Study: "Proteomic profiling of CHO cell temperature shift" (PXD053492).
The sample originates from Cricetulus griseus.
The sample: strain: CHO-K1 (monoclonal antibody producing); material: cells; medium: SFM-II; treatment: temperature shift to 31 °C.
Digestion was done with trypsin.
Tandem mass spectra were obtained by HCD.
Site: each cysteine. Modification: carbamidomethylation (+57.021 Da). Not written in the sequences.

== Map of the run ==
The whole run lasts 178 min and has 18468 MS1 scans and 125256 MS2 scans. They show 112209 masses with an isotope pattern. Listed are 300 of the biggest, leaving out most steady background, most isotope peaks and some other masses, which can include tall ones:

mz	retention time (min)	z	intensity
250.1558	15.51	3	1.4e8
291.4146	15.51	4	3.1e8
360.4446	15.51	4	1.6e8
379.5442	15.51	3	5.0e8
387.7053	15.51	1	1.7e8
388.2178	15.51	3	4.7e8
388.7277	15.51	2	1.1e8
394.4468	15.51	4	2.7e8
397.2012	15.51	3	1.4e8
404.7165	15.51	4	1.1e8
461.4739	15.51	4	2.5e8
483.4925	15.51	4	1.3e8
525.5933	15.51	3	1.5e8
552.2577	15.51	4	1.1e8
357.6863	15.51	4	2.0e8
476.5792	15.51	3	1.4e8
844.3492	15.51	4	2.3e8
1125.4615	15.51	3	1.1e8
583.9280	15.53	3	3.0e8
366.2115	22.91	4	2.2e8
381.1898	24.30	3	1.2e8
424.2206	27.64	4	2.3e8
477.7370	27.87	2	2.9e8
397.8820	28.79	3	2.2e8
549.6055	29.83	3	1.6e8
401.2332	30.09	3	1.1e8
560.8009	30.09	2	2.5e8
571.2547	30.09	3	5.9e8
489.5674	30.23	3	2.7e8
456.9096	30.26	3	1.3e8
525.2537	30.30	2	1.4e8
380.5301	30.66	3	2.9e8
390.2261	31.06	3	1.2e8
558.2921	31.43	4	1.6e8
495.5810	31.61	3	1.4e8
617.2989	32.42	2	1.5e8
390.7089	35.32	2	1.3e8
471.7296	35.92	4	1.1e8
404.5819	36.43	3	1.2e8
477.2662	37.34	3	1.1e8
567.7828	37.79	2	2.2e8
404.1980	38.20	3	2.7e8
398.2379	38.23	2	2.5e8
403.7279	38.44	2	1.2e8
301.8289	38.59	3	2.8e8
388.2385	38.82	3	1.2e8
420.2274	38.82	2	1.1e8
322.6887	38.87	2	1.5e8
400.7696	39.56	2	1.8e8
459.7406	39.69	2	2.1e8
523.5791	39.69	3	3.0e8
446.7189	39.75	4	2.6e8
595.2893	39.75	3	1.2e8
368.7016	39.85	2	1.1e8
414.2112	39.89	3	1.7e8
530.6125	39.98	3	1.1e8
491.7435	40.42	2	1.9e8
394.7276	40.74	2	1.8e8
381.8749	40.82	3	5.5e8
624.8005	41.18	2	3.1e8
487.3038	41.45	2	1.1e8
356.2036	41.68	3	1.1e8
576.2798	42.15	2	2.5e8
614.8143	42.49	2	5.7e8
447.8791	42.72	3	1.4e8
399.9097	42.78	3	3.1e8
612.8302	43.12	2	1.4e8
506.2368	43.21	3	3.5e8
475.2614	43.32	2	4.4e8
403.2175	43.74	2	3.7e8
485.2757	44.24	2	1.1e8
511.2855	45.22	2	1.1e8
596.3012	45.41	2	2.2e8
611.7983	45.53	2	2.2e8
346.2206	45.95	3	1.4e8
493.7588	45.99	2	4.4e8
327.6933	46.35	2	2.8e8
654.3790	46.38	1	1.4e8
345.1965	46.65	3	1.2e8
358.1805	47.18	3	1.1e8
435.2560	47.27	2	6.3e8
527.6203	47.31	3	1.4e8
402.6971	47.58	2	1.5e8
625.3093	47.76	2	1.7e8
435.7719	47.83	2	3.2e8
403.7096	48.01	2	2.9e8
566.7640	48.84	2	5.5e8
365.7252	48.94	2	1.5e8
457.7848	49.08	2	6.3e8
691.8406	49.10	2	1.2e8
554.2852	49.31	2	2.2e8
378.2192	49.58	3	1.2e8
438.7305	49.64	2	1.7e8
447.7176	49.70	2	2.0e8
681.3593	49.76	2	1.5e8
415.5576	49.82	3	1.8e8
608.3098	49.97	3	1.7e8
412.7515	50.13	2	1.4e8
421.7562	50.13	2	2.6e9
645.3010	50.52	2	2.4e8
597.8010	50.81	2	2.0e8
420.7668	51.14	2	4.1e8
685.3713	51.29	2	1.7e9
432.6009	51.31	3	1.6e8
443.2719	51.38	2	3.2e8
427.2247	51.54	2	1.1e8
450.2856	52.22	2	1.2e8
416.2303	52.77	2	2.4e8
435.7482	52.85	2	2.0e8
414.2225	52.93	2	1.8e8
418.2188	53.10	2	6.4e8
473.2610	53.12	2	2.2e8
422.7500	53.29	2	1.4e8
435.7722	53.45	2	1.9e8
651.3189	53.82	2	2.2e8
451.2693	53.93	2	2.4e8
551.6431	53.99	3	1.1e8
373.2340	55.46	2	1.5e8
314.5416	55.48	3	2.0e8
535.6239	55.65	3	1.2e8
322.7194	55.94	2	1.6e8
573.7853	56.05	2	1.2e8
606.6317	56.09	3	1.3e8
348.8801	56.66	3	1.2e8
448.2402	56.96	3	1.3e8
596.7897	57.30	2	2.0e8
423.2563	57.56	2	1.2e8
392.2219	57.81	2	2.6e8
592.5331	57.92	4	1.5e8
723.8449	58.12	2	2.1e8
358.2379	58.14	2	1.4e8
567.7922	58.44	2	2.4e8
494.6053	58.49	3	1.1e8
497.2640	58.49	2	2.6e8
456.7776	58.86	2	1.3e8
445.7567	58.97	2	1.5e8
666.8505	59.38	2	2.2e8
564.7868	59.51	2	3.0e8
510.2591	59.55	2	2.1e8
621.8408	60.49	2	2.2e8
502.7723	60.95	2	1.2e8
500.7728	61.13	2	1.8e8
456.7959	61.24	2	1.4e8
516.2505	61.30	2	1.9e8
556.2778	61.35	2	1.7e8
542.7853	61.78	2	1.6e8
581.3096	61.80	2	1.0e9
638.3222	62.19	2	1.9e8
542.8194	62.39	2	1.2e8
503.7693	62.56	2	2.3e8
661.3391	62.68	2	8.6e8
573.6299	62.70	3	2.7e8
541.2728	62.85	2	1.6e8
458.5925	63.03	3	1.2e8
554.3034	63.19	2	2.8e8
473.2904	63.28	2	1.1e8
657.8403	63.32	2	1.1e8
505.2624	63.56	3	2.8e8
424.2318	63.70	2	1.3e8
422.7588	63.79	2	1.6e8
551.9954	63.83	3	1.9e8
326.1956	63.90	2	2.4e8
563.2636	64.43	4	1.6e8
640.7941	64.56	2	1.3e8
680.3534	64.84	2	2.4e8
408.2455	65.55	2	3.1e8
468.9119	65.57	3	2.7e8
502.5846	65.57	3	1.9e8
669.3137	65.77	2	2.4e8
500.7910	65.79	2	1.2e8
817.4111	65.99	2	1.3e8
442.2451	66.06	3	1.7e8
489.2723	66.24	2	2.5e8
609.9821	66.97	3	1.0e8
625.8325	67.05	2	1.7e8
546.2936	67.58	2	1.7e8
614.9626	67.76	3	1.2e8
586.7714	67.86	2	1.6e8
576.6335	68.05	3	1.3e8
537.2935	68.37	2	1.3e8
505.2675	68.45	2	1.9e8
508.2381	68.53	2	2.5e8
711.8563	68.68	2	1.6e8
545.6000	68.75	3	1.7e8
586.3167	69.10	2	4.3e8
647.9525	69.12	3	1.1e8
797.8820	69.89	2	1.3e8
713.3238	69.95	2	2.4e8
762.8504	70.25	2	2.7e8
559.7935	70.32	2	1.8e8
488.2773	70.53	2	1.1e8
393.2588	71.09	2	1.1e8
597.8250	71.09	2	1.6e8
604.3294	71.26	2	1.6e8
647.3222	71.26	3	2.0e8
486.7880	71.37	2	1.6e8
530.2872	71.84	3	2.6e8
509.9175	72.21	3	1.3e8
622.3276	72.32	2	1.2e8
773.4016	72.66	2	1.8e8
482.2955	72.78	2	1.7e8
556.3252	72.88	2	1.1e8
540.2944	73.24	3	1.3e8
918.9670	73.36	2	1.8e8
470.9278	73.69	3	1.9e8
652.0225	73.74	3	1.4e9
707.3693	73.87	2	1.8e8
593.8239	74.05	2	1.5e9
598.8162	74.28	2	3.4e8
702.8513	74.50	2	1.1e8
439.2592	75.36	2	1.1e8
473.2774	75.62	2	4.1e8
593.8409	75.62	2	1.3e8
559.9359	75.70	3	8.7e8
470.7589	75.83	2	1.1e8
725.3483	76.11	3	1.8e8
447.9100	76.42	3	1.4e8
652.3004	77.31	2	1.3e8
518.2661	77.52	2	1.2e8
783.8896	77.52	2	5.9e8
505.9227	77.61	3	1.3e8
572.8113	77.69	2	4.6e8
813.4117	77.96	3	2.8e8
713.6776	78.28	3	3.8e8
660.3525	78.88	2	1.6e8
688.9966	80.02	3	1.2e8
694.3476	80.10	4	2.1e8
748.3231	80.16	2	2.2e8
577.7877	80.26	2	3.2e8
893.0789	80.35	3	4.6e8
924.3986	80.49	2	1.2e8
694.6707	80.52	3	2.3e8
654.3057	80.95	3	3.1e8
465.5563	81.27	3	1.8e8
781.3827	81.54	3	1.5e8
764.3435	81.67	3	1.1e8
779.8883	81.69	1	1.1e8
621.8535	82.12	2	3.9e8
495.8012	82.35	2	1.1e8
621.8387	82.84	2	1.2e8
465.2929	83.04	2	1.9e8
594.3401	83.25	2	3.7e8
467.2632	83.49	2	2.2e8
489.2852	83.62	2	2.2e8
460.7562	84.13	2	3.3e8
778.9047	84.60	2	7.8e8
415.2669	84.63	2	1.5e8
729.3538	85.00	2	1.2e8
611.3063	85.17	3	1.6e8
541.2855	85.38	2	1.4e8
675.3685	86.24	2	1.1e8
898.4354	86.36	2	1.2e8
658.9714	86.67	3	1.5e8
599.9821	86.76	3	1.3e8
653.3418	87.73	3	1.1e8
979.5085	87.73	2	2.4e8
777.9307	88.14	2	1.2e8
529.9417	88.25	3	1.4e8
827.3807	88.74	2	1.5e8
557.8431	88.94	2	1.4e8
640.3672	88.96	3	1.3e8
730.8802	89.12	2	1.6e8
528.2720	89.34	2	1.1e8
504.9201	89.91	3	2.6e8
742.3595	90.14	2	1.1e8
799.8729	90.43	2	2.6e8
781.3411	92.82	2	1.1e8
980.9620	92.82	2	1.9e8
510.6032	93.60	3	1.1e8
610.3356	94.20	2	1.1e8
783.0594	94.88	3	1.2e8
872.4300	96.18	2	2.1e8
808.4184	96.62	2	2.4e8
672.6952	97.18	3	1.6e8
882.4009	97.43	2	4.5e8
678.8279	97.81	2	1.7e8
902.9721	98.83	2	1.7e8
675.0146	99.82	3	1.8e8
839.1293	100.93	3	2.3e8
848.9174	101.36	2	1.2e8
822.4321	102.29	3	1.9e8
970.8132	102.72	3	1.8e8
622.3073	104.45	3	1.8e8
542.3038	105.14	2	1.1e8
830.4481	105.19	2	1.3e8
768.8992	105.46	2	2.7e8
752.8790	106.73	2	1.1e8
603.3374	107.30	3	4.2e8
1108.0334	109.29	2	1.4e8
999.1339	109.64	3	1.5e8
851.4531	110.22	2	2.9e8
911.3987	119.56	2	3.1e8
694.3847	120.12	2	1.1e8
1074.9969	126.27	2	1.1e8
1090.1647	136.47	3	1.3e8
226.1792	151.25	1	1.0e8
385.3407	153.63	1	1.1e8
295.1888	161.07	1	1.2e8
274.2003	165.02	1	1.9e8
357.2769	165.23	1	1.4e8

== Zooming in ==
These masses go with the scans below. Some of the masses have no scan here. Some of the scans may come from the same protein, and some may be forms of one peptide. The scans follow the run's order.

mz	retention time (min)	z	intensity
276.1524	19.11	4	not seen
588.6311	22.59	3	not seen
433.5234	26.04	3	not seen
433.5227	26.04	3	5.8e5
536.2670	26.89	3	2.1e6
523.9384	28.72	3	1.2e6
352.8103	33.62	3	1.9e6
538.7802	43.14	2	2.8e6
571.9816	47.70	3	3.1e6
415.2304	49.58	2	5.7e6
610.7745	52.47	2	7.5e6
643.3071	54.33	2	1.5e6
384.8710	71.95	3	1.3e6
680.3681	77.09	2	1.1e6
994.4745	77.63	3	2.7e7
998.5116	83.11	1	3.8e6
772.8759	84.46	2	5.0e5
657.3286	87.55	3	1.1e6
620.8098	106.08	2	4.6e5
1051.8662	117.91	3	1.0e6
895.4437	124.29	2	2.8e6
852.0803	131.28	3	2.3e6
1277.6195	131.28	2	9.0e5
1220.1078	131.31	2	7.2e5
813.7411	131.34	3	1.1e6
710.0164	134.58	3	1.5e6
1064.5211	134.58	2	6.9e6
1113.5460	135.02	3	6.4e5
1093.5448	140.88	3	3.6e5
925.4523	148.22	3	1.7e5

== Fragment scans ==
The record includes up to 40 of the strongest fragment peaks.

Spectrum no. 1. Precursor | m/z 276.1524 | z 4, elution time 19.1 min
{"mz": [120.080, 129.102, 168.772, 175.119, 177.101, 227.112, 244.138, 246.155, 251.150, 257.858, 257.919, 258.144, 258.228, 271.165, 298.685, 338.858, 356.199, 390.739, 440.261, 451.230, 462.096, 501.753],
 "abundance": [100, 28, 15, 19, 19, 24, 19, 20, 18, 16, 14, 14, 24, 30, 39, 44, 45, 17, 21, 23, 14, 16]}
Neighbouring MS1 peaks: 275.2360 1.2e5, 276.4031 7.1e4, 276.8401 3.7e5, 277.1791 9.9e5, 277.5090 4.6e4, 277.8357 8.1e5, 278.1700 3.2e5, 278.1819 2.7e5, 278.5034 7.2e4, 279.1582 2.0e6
First choice: SRFDRPPAR (confident)
Source protein: Serine/arginine-rich splicing factor 7 (Srsf7, A0A8C2MG31)
Matched peaks: imm. F = 120.080, y6++ = 356.199, y8+++ = 338.858, y5++ = 298.685, b2-NH3 = 227.112, y4 = 440.261, y2 = 246.155, y1 = 175.119, b2 = 244.138

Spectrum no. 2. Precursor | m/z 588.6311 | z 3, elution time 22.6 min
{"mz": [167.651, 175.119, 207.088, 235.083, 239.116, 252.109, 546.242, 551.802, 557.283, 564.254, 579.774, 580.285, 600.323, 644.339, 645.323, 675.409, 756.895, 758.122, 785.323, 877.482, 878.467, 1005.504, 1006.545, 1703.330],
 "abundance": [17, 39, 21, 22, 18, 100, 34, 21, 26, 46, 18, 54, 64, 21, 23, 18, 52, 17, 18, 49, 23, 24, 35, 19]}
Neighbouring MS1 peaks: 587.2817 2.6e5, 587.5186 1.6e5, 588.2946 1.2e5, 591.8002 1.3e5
First choice: HNPQSPPQDSSATLKR picked at isotope +1 (probable)
Source protein: Protein deacetylase HDAC6 (Hdac6, A0A8C2LUI2)
Matched peaks: b2 = 252.109, y11++ = 600.323, y8 = 877.482, b5 = 564.254, y1 = 175.119, b5-H2O = 546.242, b2-NH3 = 235.083, y10++ = 551.802, b4++ = 239.116, y6 = 675.409

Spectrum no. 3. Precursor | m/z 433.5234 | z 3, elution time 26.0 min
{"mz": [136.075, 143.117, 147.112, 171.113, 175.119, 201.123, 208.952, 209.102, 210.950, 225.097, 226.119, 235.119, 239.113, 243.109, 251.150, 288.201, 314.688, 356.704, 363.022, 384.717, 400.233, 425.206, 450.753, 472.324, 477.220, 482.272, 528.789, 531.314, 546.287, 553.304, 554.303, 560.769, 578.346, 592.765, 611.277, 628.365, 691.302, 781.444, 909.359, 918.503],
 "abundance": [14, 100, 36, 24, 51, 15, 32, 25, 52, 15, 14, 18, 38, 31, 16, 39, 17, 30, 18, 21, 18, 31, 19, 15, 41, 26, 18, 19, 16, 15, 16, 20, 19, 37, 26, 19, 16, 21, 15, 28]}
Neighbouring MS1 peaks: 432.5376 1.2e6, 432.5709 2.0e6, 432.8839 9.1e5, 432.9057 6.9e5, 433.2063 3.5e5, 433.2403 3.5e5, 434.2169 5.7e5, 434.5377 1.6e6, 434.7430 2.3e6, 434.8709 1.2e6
First choice: NKFGEDMPHSH (confident)
Source protein: Protein deacetylase HDAC6 (Hdac6, A0A8C2LUI2)
Matched peaks: y4 = 477.220, y4++ = 239.113, y10++ = 592.765, y2 = 243.109, b6 = 691.302, y8 = 909.359, y2-H2O = 225.097, b2-NH3 = 226.119

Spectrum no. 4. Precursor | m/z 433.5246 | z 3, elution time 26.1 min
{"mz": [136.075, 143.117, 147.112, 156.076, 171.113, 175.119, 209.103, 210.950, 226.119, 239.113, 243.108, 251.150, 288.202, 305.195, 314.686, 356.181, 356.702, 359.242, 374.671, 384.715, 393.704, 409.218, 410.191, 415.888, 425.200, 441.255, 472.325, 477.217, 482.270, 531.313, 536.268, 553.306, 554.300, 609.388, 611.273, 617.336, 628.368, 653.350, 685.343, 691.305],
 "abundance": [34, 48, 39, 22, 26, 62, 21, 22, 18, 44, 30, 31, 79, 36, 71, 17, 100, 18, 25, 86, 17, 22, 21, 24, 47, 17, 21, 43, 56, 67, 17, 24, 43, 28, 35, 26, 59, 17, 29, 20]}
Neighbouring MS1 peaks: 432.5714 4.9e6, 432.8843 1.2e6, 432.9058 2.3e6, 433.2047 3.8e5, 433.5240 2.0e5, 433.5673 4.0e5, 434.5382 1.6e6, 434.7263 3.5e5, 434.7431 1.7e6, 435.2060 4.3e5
Same precursor as scan 3 and at about the same time. The peaks in common include that scan's b6, y2, y4 and y4++.
First choice: NKFGEDMPHSH (probable)
Source protein: Protein deacetylase HDAC6 (Hdac6, A0A8C2LUI2)
Matched peaks: y4++ = 239.113, y4 = 477.217, y2 = 243.108, y1 = 156.076, b6 = 691.305, b2-NH3 = 226.119
Apparently also in the isolation window: RLPDAHSDYAR [z=3] - y1 = 175.119, y3 = 409.218, b4 = 482.270, b5 = 553.306, y5 = 611.273

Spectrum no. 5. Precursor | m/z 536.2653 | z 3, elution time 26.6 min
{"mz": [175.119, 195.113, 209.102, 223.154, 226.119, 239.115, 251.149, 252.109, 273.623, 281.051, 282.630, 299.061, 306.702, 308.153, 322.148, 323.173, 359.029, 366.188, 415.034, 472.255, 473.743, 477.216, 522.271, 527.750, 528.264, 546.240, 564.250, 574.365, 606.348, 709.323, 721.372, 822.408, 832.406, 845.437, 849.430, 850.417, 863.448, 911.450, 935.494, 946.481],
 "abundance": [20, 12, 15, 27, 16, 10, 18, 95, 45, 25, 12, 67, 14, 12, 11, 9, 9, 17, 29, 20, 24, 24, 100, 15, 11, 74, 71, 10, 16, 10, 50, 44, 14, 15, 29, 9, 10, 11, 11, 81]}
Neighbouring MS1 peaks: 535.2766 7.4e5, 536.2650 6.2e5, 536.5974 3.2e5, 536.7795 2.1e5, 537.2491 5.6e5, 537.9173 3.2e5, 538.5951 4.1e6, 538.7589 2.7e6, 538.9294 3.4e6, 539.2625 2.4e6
First choice: HNPQSPPQDSSATLK (confident)
Source protein: Protein deacetylase HDAC6 (Hdac6, A0A8C2LUI2)
Matched peaks: y10++ = 522.271, b2 = 252.109, y9 = 946.481, b5-H2O = 546.240, b5 = 564.250, y7 = 721.372, b5-H2O++ = 273.623, y8 = 849.430, b4 = 477.216, y9++ = 473.743, internal PQ = 226.119, y6 = 606.348, y8-NH3 = 832.406, b5++ = 282.630, internal PP = 195.113, b6-H2O++ = 322.148, b4++ = 239.115, internal PPQ = 323.173

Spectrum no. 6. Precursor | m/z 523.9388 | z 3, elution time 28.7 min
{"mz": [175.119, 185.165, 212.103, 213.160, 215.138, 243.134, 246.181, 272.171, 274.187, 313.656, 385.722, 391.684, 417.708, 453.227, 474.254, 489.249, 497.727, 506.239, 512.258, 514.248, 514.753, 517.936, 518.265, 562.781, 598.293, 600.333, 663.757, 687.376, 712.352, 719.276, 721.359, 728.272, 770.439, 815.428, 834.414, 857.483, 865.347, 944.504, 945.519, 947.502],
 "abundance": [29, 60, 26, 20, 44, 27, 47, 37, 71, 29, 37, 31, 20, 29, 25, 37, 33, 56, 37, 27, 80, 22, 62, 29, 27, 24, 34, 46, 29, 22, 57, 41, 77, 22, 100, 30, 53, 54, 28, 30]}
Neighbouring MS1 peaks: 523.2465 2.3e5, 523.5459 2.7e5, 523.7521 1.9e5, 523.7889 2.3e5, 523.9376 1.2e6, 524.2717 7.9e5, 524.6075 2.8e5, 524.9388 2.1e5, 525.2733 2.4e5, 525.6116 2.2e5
First choice: KGTAMHSSPNLAEVK (confident)
Source protein: Protein deacetylase HDAC6 (Hdac6, A0A8C2LUI2)
Matched peaks: y7 = 770.439, prec-NH3+++ = 518.265, y14++ = 721.359, b10++ = 506.239, y9 = 944.504, y2 = 246.181, y7++ = 385.722, b5 = 489.249, b10-NH3++ = 497.727, b8-H2O++ = 391.684, y8 = 857.483, b6++ = 313.656, b14++ = 712.352, b11++ = 562.781, b12++ = 598.293, internal PN = 212.103, prec-H2O+++ = 517.936

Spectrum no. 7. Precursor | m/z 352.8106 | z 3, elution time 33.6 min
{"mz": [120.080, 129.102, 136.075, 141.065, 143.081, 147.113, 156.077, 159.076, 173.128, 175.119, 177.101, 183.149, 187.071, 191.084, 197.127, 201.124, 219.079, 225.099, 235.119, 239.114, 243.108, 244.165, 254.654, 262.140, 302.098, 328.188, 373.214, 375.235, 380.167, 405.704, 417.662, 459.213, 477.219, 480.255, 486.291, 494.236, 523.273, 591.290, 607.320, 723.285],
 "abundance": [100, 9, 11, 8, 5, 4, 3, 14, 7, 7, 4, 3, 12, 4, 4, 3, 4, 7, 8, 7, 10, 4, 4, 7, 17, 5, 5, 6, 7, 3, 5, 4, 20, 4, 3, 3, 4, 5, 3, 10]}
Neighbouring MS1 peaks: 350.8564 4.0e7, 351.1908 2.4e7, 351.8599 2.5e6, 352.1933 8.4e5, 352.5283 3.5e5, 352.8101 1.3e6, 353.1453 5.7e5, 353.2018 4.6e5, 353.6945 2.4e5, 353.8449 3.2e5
Compared with scan 3, the neutral mass is about 242.14 Da lighter. Recurring here: that scan's y2, y4 and y4++.
First choice: FGEDMPHSH (confident)
Source protein: Protein deacetylase HDAC6 (Hdac6, A0A8C2LUI2)
Matched peaks: imm. F = 120.080, y4 = 477.219, internal GED = 302.098, internal GE-CO = 159.076, internal GE = 187.071, y2 = 243.108, y6 = 723.285, internal PH = 235.119, y2-H2O = 225.099, y4++ = 239.114, y3 = 380.167, y7-H2O++ = 417.662, y4-H2O = 459.213, a2 = 177.101, y1 = 156.077

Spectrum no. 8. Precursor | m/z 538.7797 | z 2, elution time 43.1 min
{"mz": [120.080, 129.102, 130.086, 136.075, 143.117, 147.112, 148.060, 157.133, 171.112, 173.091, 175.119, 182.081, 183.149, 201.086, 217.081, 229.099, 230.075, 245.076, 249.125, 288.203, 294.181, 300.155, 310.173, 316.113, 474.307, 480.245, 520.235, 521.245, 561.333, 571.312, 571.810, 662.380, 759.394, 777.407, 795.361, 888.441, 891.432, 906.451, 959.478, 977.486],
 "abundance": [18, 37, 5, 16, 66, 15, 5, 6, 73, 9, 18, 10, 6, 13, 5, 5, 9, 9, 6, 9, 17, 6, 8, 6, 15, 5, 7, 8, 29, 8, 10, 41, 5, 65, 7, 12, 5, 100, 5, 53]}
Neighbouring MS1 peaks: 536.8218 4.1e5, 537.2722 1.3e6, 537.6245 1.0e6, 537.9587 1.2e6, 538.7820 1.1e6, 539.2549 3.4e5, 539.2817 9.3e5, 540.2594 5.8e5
First choice: VAEDTSSVLR (confident)
Source protein: Propionyl-CoA carboxylase alpha chain, mitochondrial (Pcca, A0A8C2M6S9)
Matched peaks: y8 = 906.451, b2 = 171.112, a2 = 143.117, y7 = 777.407, y9 = 977.486, y6 = 662.380, y5 = 561.333, y1 = 175.119, y4 = 474.307, internal AE = 201.086, y8-H2O = 888.441, y2 = 288.203, internal ED = 245.076, internal AE-CO = 173.091, b3 = 300.155, internal AED = 316.113, internal DT = 217.081, y7-H2O = 759.394, y9-H2O++ = 480.245, y9-H2O = 959.478

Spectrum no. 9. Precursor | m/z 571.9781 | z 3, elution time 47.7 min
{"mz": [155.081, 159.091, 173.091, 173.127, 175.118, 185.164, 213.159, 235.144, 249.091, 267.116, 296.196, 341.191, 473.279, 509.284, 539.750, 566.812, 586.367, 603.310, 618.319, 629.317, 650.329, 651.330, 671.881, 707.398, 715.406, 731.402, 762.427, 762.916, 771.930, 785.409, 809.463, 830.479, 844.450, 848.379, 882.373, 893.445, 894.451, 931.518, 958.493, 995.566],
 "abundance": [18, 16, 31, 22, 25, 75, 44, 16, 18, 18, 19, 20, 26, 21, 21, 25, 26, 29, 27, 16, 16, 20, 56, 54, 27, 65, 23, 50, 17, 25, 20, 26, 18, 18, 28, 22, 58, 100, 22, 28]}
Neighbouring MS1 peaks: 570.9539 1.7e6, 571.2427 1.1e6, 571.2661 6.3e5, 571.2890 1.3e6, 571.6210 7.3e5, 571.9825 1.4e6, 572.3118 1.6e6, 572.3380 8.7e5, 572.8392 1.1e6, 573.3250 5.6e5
First choice: ATQAPLHSVVQQLHGK (probable)
Source protein: Ribosomal protein S6 kinase (H671_2g6166, A0A061IHF8)
Matched peaks: y12++ = 671.881, y13++ = 707.398, y14-NH3++ = 762.916, b2 = 173.091, y9 = 995.566, b11++ = 566.812, y14-H2O++ = 762.427, y3 = 341.191, y7 = 809.463, b2-H2O = 155.081

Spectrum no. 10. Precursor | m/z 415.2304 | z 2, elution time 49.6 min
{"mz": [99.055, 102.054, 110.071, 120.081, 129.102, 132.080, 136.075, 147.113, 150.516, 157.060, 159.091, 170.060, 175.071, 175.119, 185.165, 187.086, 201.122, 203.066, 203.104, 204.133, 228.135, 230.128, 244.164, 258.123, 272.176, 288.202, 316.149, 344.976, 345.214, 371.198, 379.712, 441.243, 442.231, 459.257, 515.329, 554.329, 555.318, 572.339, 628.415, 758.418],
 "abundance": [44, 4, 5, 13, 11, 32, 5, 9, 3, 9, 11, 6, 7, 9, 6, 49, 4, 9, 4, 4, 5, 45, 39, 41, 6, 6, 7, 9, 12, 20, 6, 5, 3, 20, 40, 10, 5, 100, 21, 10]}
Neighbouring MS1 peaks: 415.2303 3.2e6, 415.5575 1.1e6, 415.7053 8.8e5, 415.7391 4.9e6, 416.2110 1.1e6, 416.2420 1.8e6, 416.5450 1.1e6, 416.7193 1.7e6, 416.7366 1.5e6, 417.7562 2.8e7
First choice: AWINTPK (confident)
Source protein: Peroxiredoxin-1 (PRDX1, Q9JKY1)
Matched peaks: y5 = 572.339, y4++ = 230.128, b2 = 258.123, y2 = 244.164, y6-NH3++ = 371.198, y4 = 459.257, y3 = 345.214, imm. W = 159.091, y1-H2O = 129.102, y5-H2O = 554.329, y6 = 758.418, y1 = 147.113, y6++ = 379.712, y5-NH3 = 555.318, internal IN = 228.135, y4-H2O = 441.243, y4-NH3 = 442.231

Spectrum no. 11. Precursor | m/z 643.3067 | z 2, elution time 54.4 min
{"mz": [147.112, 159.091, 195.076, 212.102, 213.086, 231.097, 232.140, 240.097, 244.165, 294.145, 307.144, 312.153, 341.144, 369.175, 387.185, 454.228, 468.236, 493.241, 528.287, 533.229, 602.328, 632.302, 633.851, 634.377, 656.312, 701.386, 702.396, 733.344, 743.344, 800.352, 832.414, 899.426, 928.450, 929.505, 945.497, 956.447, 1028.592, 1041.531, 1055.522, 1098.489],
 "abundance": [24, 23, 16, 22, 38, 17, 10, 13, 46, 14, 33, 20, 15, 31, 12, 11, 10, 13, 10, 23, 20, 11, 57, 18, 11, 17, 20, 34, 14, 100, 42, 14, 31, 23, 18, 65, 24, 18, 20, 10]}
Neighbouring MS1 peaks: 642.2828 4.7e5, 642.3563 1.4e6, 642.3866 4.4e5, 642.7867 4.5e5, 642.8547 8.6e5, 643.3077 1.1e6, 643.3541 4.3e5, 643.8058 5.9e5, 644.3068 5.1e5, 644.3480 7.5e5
First choice: ETVGVGSYSVCK (confident)
Source protein: Ribosomal protein S6 kinase (H671_2g6166, A0A061IHF8)
Matched peaks: y7 = 800.352, y9 = 956.447, b2-H2O = 213.086, y2 = 307.144, b4-H2O = 369.175, y1 = 147.112, b3-H2O = 312.153, y10 = 1055.522, b2 = 231.097, y8 = 899.426, y6 = 743.344, y4 = 493.241, b4 = 387.185, y5 = 656.312

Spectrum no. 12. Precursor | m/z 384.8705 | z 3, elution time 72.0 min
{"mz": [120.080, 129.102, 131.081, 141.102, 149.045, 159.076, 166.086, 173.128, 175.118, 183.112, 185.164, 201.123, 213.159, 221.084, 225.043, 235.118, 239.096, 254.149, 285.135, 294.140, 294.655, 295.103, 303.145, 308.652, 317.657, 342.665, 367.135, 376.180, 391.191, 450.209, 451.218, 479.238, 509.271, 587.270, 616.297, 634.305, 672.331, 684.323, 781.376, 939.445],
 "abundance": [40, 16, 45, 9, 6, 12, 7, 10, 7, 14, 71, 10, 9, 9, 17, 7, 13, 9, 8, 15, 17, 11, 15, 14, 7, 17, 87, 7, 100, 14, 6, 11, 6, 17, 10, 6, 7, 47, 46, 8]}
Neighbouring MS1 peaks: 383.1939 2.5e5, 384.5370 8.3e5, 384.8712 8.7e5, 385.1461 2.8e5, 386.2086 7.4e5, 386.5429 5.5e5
First choice: no peptide assigned

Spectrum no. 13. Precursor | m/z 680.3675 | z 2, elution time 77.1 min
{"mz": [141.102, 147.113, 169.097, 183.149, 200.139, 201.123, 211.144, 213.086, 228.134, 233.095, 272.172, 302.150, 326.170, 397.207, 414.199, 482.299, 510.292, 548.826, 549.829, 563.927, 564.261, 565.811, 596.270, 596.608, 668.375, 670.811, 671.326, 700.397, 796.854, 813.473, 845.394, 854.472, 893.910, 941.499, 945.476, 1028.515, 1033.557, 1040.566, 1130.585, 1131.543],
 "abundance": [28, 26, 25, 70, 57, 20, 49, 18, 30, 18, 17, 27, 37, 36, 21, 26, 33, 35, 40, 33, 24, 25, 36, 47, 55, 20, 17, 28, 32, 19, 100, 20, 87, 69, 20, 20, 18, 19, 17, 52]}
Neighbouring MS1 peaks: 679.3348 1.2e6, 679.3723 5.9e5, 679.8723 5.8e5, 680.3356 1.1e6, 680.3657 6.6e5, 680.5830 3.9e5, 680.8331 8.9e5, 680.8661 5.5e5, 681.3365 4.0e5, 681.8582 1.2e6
First choice: ATFVSSVGPEIPR (probable)
Source protein: Taperin (A0A8C2QGA0)
Matched peaks: y9 = 941.499, y6 = 668.375, b3-H2O = 302.150, y8 = 854.472, y10 = 1040.566, y2 = 272.172

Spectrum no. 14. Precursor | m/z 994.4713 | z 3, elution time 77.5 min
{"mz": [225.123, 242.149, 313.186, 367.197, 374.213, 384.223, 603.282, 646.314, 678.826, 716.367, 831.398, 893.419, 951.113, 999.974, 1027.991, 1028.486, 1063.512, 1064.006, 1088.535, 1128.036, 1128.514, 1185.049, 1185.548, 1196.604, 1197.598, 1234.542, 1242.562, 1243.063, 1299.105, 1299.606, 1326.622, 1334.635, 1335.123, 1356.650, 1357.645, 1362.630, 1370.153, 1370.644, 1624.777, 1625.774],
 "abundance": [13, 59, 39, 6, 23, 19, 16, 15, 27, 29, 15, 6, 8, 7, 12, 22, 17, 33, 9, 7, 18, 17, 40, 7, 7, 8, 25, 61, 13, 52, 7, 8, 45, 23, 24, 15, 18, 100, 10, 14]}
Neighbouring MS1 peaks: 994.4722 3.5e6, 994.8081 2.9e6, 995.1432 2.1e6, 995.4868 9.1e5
First choice: LQAALDNEAGGRPAMEPGN[Deamidated]GSLDLGGDAAGR (likely); alternatively LQAALDN[Deamidated]EAGGRPAMEPGNGSLDLGGDAAGR (unlikely)
The site of the modification is ambiguous.
Source protein: Heterogeneous nuclear ribonucleoprotein U (Hnrnpu, A0A8C2MT42)
Matched peaks for the first candidate: y29++ = 1370.644, y26++ = 1243.063, b2 = 242.149, y27++ = 1299.606, y28++ = 1335.123, y25++ = 1185.548, b3 = 313.186, y23++ = 1064.006, y8 = 716.367, y14-H2O = 1242.562, y15 = 1357.645, y4 = 374.213, y22++ = 1028.486, b4 = 384.223, y24++ = 1128.514, y7 = 603.282, y9 = 831.398, b16 M+1 = 1625.774, b2-NH3 = 225.123, b16 = 1624.777, y12 = 1088.535, y26-NH3++ = 1234.542, b12 M+1 = 1197.598, b12 = 1196.604, y21++ = 999.974, y28-NH3++ = 1326.622, y19++ = 893.419, b4-NH3 = 367.197

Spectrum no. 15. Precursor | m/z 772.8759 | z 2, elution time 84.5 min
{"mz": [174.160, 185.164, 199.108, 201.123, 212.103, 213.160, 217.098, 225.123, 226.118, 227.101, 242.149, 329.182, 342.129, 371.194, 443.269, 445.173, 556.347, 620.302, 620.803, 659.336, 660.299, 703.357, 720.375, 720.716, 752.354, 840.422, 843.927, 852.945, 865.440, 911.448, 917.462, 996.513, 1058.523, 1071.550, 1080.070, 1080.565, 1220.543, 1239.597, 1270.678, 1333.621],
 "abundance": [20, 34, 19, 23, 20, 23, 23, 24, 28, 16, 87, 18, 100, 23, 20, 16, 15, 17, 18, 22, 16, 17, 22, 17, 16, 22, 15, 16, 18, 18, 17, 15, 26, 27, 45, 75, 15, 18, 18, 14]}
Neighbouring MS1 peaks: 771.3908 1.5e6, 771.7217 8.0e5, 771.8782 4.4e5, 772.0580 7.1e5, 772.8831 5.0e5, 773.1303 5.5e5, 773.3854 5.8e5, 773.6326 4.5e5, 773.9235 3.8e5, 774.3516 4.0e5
First choice: not identified
Part of the spectrum fits: LQESPEDMPAGQTPHTVVLFAHNDLVDK [z=4] - b2 = 242.149, b3 = 371.194, y6 = 703.357, y7 = 840.422, y9 = 1058.523, y11 = 1270.678

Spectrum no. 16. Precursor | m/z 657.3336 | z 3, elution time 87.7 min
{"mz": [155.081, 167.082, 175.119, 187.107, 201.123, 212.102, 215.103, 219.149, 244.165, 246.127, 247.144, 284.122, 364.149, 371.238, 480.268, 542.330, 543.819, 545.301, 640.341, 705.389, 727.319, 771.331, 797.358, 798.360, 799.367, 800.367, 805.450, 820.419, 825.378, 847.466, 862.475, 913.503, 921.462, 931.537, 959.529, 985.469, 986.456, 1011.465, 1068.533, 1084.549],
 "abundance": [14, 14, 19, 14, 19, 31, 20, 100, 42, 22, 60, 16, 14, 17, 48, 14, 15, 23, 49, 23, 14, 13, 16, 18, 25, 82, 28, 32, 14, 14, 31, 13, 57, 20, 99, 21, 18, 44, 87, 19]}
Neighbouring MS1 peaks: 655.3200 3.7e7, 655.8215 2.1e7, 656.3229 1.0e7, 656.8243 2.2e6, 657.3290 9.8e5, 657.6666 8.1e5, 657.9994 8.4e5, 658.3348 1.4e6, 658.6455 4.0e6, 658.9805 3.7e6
First choice: DARPSICPNPGFIEQLR (probable)
Source protein: Dual specificity protein phosphatase 19 (Dusp19, G3H8H2)
Matched peaks: y8 = 959.529, b7 = 800.367, b6 = 640.341, y8++ = 480.268, b9 = 1011.465, y7 = 862.475, b4-NH3++ = 212.102, y6 = 805.450, y4 = 545.301, y1 = 175.119

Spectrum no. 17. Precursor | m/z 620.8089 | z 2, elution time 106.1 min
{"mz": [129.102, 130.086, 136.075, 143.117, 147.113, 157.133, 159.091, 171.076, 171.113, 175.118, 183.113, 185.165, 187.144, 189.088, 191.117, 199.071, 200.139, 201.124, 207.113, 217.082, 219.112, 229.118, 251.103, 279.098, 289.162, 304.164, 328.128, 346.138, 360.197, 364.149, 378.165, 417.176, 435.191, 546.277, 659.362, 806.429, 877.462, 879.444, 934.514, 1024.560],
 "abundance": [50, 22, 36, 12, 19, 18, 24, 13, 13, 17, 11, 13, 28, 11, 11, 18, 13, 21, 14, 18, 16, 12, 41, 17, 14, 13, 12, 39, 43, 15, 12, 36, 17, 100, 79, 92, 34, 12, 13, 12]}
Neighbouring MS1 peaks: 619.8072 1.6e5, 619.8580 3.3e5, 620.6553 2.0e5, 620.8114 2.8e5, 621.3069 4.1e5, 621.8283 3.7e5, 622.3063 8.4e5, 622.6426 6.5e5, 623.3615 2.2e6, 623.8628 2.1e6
First choice: ESFAFLWAGGR (confident)
Source protein: Heterogeneous nuclear ribonucleoprotein U (Hnrnpu, A0A8C2MT42)
Matched peaks: y5 = 546.277, y7 = 806.429, y6 = 659.362, y4 = 360.197, b3-H2O = 346.138, b4-H2O = 417.176, y8 = 877.462, imm. W = 159.091, b2-H2O = 199.071, b2 = 217.082, y1 = 175.118, b4 = 435.191, internal FA = 219.112, b3 = 364.149, y3 = 289.162, internal FA-CO = 191.117, a2 = 189.088

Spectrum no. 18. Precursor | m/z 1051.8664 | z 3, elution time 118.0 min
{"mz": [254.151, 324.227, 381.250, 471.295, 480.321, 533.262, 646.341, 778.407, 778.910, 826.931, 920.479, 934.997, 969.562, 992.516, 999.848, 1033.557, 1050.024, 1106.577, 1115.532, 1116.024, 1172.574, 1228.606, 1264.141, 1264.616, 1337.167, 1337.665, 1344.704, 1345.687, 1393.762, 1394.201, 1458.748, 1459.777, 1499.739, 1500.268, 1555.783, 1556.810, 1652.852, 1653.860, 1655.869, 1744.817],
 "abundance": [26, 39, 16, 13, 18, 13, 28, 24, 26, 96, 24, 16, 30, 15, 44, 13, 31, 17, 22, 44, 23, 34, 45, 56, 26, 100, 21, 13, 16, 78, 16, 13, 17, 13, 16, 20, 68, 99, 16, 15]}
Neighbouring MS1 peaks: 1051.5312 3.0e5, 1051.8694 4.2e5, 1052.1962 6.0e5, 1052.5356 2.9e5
First choice: not identified

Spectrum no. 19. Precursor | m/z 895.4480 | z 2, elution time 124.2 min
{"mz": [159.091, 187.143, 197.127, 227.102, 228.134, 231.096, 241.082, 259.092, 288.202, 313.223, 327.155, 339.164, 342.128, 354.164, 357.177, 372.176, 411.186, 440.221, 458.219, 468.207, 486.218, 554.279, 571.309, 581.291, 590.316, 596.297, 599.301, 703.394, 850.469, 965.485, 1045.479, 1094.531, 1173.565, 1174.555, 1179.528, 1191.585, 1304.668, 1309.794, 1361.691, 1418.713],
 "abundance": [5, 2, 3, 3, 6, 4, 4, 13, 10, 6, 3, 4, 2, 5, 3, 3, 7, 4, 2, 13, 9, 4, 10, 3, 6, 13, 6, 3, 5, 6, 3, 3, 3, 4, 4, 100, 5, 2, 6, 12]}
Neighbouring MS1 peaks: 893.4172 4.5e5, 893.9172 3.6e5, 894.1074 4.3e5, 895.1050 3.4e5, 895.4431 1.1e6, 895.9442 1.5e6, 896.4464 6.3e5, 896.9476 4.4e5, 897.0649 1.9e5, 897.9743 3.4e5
First choice: EELGGLPEDFLNSLEK (confident)
Source protein: Thimet oligopeptidase (Thop1, A0A9J7JTR1)
Matched peaks: y10 = 1191.585, b2 = 259.092, b5-H2O = 468.207, y10++ = 596.297, y13 = 1418.713, a6 = 571.309, b5 = 486.218, b4-H2O = 411.186, internal LN = 228.134, b6 = 599.301, y12 = 1361.691, y8 = 965.485, y5 = 590.316, y7 = 850.469, y11 = 1304.668, b3-H2O = 354.164, y10-NH3 = 1174.555, a2 = 231.096, b2-H2O = 241.082, y10-H2O = 1173.565, internal ELGG = 357.177, internal PE = 227.102, y9 = 1094.531, b6-H2O = 581.291, b3 = 372.176, y6 = 703.394, internal PED = 342.128

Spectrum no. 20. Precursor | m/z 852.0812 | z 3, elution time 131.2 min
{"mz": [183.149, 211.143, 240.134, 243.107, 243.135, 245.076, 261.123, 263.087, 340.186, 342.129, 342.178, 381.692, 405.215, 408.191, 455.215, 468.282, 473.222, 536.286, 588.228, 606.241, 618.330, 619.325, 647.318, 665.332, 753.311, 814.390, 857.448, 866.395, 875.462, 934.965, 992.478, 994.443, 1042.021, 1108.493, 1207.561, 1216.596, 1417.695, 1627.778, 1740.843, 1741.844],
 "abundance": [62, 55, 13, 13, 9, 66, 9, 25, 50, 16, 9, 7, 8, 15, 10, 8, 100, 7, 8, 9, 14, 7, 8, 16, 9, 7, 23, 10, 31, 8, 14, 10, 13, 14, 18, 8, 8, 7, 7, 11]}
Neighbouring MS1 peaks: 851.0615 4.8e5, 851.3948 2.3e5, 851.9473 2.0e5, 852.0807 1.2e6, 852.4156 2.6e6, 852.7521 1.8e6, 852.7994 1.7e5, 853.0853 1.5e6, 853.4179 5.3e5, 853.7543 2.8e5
First choice: EKPYFPIPEDYTFIQNVPLED (probable)
Source protein: Heterogeneous nuclear ribonucleoprotein U (Hnrnpu, A0A8C2MT42)
Matched peaks: y4 = 473.222, y2-H2O = 245.076, internal PI-CO = 183.149, internal PI = 211.143, internal IPE = 340.186, b7 = 875.462, y2 = 263.087, b7-H2O = 857.448, internal PED = 342.129, b5 = 665.332, internal PYF = 408.191, internal PYFPI = 618.330, internal QN = 243.107, b2-H2O = 240.134, b14 M+1 = 1741.844, y4-H2O = 455.215, internal PY = 261.123, internal PEDYTF = 753.311, internal LE = 243.135, internal PEDYT = 606.241, internal QNV = 342.178, b5-H2O = 647.318, b15++ = 934.965, b10 = 1216.596, b13 = 1627.778, b14 = 1740.843, y7 = 814.390, b6++ = 381.692, internal KPYF = 536.286

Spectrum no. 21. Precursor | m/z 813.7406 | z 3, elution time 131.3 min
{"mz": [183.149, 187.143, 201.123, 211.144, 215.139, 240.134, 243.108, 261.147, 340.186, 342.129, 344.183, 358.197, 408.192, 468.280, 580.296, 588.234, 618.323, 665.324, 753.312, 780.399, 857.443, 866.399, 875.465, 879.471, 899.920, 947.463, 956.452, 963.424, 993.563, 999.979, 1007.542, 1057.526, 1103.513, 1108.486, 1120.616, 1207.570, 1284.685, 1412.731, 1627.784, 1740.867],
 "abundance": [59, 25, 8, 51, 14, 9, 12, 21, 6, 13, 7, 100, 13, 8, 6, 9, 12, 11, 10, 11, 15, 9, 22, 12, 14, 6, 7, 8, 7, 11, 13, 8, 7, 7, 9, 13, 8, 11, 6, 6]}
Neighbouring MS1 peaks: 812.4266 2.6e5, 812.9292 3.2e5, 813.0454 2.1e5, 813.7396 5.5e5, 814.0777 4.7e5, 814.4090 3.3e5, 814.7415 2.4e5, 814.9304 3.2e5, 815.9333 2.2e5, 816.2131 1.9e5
Against scan 20, the neutral mass is about 115.02 Da lighter. Recurring here: that scan's b5, b7, b13 and b14. Shifted by that mass: that scan's y4 to 358.197 (y3 here).
First choice: EKPYFPIPEDYTFIQNVPLE (probable)
Source protein: Heterogeneous nuclear ribonucleoprotein U (Hnrnpu, A0A8C2MT42)
Matched peaks: y3 = 358.197, b7 = 875.465, y2 = 261.147, b7-H2O = 857.443, internal PYF = 408.192, internal PED = 342.129, b5 = 665.324, internal PEDYTF = 753.312, b2-H2O = 240.134, b13 = 1627.784, b14 = 1740.867, y3-H2O = 340.186

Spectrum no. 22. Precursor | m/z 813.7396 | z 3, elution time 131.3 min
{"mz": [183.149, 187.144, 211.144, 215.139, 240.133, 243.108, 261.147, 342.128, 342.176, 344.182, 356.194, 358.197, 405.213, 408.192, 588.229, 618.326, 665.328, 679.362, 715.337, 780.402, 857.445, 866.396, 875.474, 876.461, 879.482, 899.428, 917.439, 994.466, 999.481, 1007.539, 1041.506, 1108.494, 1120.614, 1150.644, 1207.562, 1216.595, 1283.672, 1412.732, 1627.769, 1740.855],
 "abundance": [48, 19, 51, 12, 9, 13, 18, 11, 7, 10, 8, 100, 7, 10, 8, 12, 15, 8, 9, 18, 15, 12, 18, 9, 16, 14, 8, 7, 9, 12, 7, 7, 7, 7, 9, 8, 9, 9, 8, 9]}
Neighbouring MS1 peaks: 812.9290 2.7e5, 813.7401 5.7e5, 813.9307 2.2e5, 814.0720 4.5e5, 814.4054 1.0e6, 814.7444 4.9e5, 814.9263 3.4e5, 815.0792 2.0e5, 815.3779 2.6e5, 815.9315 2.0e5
The same precursor as scan 21 and at about the same time. Recurring here: that scan's b5, b7, b13, b14, y2 and y3.
First choice: EKPYFPIPEDYTFIQNVPLE (probable)
Source protein: Heterogeneous nuclear ribonucleoprotein U (Hnrnpu, A0A8C2MT42)
Matched peaks: y3 = 358.197, b7 = 875.474, y2 = 261.147, b5 = 665.328, b7-H2O = 857.445, internal PYFPI = 618.326, internal PED = 342.128, internal PYF = 408.192, b14 = 1740.855, b2-H2O = 240.133, b10 = 1216.595, internal IQN = 356.194, b13 = 1627.769, b17++ = 1041.506, internal QNV = 342.176

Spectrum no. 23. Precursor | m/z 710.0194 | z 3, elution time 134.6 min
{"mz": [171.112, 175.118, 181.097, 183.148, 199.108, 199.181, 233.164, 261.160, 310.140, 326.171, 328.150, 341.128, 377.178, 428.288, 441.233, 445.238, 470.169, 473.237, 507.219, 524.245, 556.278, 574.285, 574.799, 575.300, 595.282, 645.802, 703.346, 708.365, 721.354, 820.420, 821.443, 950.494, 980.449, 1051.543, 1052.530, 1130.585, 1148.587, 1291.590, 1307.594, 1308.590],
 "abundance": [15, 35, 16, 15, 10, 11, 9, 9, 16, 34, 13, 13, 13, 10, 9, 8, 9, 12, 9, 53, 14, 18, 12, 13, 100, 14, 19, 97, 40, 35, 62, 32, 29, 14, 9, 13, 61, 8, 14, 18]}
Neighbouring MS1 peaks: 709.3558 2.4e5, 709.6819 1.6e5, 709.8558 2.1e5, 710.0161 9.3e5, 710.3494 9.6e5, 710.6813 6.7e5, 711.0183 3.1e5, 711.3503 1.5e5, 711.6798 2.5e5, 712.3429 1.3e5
First choice: PLDFTFVCPTEIIAFSDR (confident)
Source protein: Peroxiredoxin-1 (PRDX1, Q9JKY1)
Matched peaks: y5 = 595.282, y6 = 708.365, y7 = 821.443, y10 = 1148.587, y4 = 524.245, b6 = 721.354, y1 = 175.118, b7 = 820.420, b3 = 326.171, y8 = 950.494, b8 = 980.449, b6-H2O = 703.346, b11 M+1 = 1308.590, b5 = 574.285, internal PT-H2O = 181.097, internal PTE-H2O = 310.140, internal PT-CO = 171.112, a2 = 183.148, b5-H2O = 556.278, y9 = 1051.543, b11 = 1307.594, y11-H2O++ = 645.802, y10-H2O = 1130.585, y3 = 377.178, y10++ M+1 = 575.300, internal PTE = 328.150, b4 = 473.237, y10++ = 574.799, internal PT = 199.108, internal PTEI = 441.233, y4-NH3 = 507.219, y11-NH3 = 1291.590

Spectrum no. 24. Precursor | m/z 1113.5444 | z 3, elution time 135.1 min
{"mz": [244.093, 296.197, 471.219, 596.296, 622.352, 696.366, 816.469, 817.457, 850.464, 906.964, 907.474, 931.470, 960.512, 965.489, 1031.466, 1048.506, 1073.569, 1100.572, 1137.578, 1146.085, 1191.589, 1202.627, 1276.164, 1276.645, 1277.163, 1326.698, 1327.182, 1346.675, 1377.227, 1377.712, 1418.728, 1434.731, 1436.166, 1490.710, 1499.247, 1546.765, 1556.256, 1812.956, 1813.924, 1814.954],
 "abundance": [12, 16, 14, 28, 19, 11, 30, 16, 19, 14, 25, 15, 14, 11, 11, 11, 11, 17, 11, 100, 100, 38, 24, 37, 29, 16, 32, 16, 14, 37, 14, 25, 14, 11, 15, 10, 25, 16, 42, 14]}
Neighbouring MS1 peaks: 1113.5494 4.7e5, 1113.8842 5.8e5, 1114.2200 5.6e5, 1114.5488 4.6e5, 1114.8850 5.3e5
Against scan 19, this peptide measures about 1548.73 Da heavier. Recurring here: that scan's y7, y8, y10, y10++ and y13.
First choice: NLNEDTTFLPFTREELGGLPEDFLNSLEK (probable)
Source protein: Thimet oligopeptidase (Thop1, A0A9J7JTR1)
Matched peaks: y20++ = 1146.085, y10 = 1191.589, y21++ = 1202.627, y10++ = 596.296, y25++ = 1434.731, y27++ = 1556.256, y22++ = 1276.164, y7 = 850.464, y23++ = 1326.698, y26++ = 1499.247, b4 = 471.219, y13 = 1418.728, y24++ = 1377.227, internal NE = 244.093, y8 = 965.489, b9 = 1048.506, y26-NH3++ = 1490.710, y20-NH3++ = 1137.578, b9-NH3 = 1031.466

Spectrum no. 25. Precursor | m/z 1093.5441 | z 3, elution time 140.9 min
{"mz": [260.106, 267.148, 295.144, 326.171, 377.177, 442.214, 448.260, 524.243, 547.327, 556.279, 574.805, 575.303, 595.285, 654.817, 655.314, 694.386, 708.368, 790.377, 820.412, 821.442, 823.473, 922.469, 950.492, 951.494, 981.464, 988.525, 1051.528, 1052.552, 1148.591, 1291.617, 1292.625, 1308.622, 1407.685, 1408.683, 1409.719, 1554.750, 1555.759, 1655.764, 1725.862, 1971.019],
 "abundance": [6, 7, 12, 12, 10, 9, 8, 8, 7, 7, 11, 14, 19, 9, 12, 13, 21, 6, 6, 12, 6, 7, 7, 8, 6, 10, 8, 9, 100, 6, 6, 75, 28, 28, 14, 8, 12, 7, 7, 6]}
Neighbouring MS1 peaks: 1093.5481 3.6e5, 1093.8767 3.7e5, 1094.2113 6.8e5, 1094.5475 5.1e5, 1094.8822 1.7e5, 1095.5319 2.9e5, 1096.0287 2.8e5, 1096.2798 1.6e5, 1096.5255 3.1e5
Against scan 23, this peptide measures about 1150.57 Da heavier. Recurring here: that scan's y4, y5, y6, y7, y8, y9, y10 and y10++. Moved by the same mass: that scan's b7 to 1971.019 (b16 here).
First choice: GKYVVFFFYPLDFTFVCPTEIIAFSDR (confident)
Source protein: Peroxiredoxin-1 (PRDX1, Q9JKY1)
Matched peaks: y10 = 1148.591, y11 = 1308.622, y12 M+1 = 1408.683, y12 = 1407.685, y6 = 708.368, y5 = 595.285, y10++ M+1 = 575.303, b6 = 694.386, y7 = 821.442, internal PLD = 326.171, y11++ M+1 = 655.314, y13 M+1 = 1555.759, internal FF = 295.144, y10++ = 574.805, y3 = 377.177, b8 = 988.525, y11++ = 654.817, internal FFF = 442.214, b4 = 448.260, y4 = 524.243, y8 M+1 = 951.494, y13 = 1554.750, y9 = 1051.528, y8 = 950.492, b5 = 547.327, internal FF-CO = 267.148, y11-NH3 M+1 = 1292.625, b16 = 1971.019, internal VC = 260.106, y11-NH3 = 1291.617

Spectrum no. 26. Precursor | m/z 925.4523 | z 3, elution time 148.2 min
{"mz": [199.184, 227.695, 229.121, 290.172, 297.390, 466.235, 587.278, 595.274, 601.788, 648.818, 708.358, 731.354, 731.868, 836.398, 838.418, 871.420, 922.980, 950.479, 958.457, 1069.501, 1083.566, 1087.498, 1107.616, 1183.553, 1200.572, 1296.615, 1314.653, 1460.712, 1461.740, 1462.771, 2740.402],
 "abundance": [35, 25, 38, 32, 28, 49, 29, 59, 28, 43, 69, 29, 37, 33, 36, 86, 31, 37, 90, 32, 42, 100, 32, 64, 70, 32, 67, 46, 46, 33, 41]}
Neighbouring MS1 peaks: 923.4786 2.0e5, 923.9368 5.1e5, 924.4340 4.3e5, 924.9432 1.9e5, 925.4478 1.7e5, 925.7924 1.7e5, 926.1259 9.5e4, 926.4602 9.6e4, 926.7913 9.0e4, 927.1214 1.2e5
First choice: LDASEIQVDETIFLLESYIESTMK (probable)
Source protein: DNA-directed RNA polymerase III subunit RPC3 (Polr3c, G3H2R8)
Matched peaks: y9 = 1087.498, y8 = 958.457, y7 = 871.420, y10 = 1200.572, y6 = 708.358, b12 = 1314.653, b11-H2O = 1183.553, y5 = 595.274, y4 = 466.235, y12 = 1460.712, b13 = 1461.740, y11-NH3++ = 648.818, b2 = 229.121, b8-H2O = 838.418, b12-H2O = 1296.615, y9-H2O = 1069.501

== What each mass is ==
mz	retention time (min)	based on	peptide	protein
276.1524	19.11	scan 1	SRFDRPPAR	Srsf7
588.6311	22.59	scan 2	HNPQSPPQDSSATLKR picked at isotope +1	Hdac6
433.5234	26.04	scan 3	NKFGEDMPHSH	Hdac6
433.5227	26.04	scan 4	NKFGEDMPHSH	Hdac6
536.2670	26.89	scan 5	HNPQSPPQDSSATLK	Hdac6
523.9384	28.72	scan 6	KGTAMHSSPNLAEVK	Hdac6
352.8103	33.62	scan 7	FGEDMPHSH	Hdac6
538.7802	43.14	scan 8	VAEDTSSVLR	Pcca
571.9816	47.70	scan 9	ATQAPLHSVVQQLHGK	Ribosomal protein S6 kinase (A0A061IHF8)
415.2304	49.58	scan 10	AWINTPK	PRDX1
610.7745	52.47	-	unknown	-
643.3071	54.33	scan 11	ETVGVGSYSVCK	Ribosomal protein S6 kinase (A0A061IHF8)
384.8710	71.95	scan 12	unknown	-
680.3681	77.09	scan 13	ATFVSSVGPEIPR	Taperin (A0A8C2QGA0)
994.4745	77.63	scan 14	LQAALDNEAGGRPAMEPGN[Deamidated]GSLDLGGDAAGR (site uncertain)	Hnrnpu
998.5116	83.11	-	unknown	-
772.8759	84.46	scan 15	unknown	-
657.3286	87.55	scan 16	DARPSICPNPGFIEQLR	Dusp19
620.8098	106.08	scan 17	ESFAFLWAGGR	Hnrnpu
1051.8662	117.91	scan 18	unknown	-
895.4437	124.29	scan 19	EELGGLPEDFLNSLEK	Thop1
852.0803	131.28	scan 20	EKPYFPIPEDYTFIQNVPLED	Hnrnpu
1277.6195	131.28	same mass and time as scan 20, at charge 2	EKPYFPIPEDYTFIQNVPLED	Hnrnpu
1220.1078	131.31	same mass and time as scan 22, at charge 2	EKPYFPIPEDYTFIQNVPLE	Hnrnpu
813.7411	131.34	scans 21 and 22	EKPYFPIPEDYTFIQNVPLE	Hnrnpu
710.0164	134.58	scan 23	PLDFTFVCPTEIIAFSDR	PRDX1
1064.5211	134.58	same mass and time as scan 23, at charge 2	PLDFTFVCPTEIIAFSDR	PRDX1
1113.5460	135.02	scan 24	NLNEDTTFLPFTREELGGLPEDFLNSLEK	Thop1
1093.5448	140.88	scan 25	GKYVVFFFYPLDFTFVCPTEIIAFSDR	PRDX1
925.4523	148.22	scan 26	LDASEIQVDETIFLLESYIESTMK	Polr3c

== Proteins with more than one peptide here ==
- Scans 2, 3, 4, 5, 6 and 7: 5 peptides of Protein deacetylase HDAC6 (Hdac6, A0A8C2LUI2). These scans cover residues 30-45, 49-63 and 1138-1148 of its 1148 residues.
- Scans 9 and 11: 2 peptides of Ribosomal protein S6 kinase (H671_2g6166, A0A061IHF8). These scans cover residues 403-418 and 430-441 of its 754 residues.
- Scans 10, 23 and 25: 3 peptides of Peroxiredoxin-1 (PRDX1, Q9JKY1). These scans cover residues 36-62 and 86-92 of its 199 residues.
- Scans 14, 17, 20, 21 and 22: 4 peptides of Heterogeneous nuclear ribonucleoprotein U (Hnrnpu, A0A8C2MT42). These scans cover residues 38-68, 305-315 and 454-474 of its 815 residues.
- Scans 19 and 24: 2 peptides of Thimet oligopeptidase (Thop1, A0A9J7JTR1). These scans cover residues 193-221 of its 699 residues.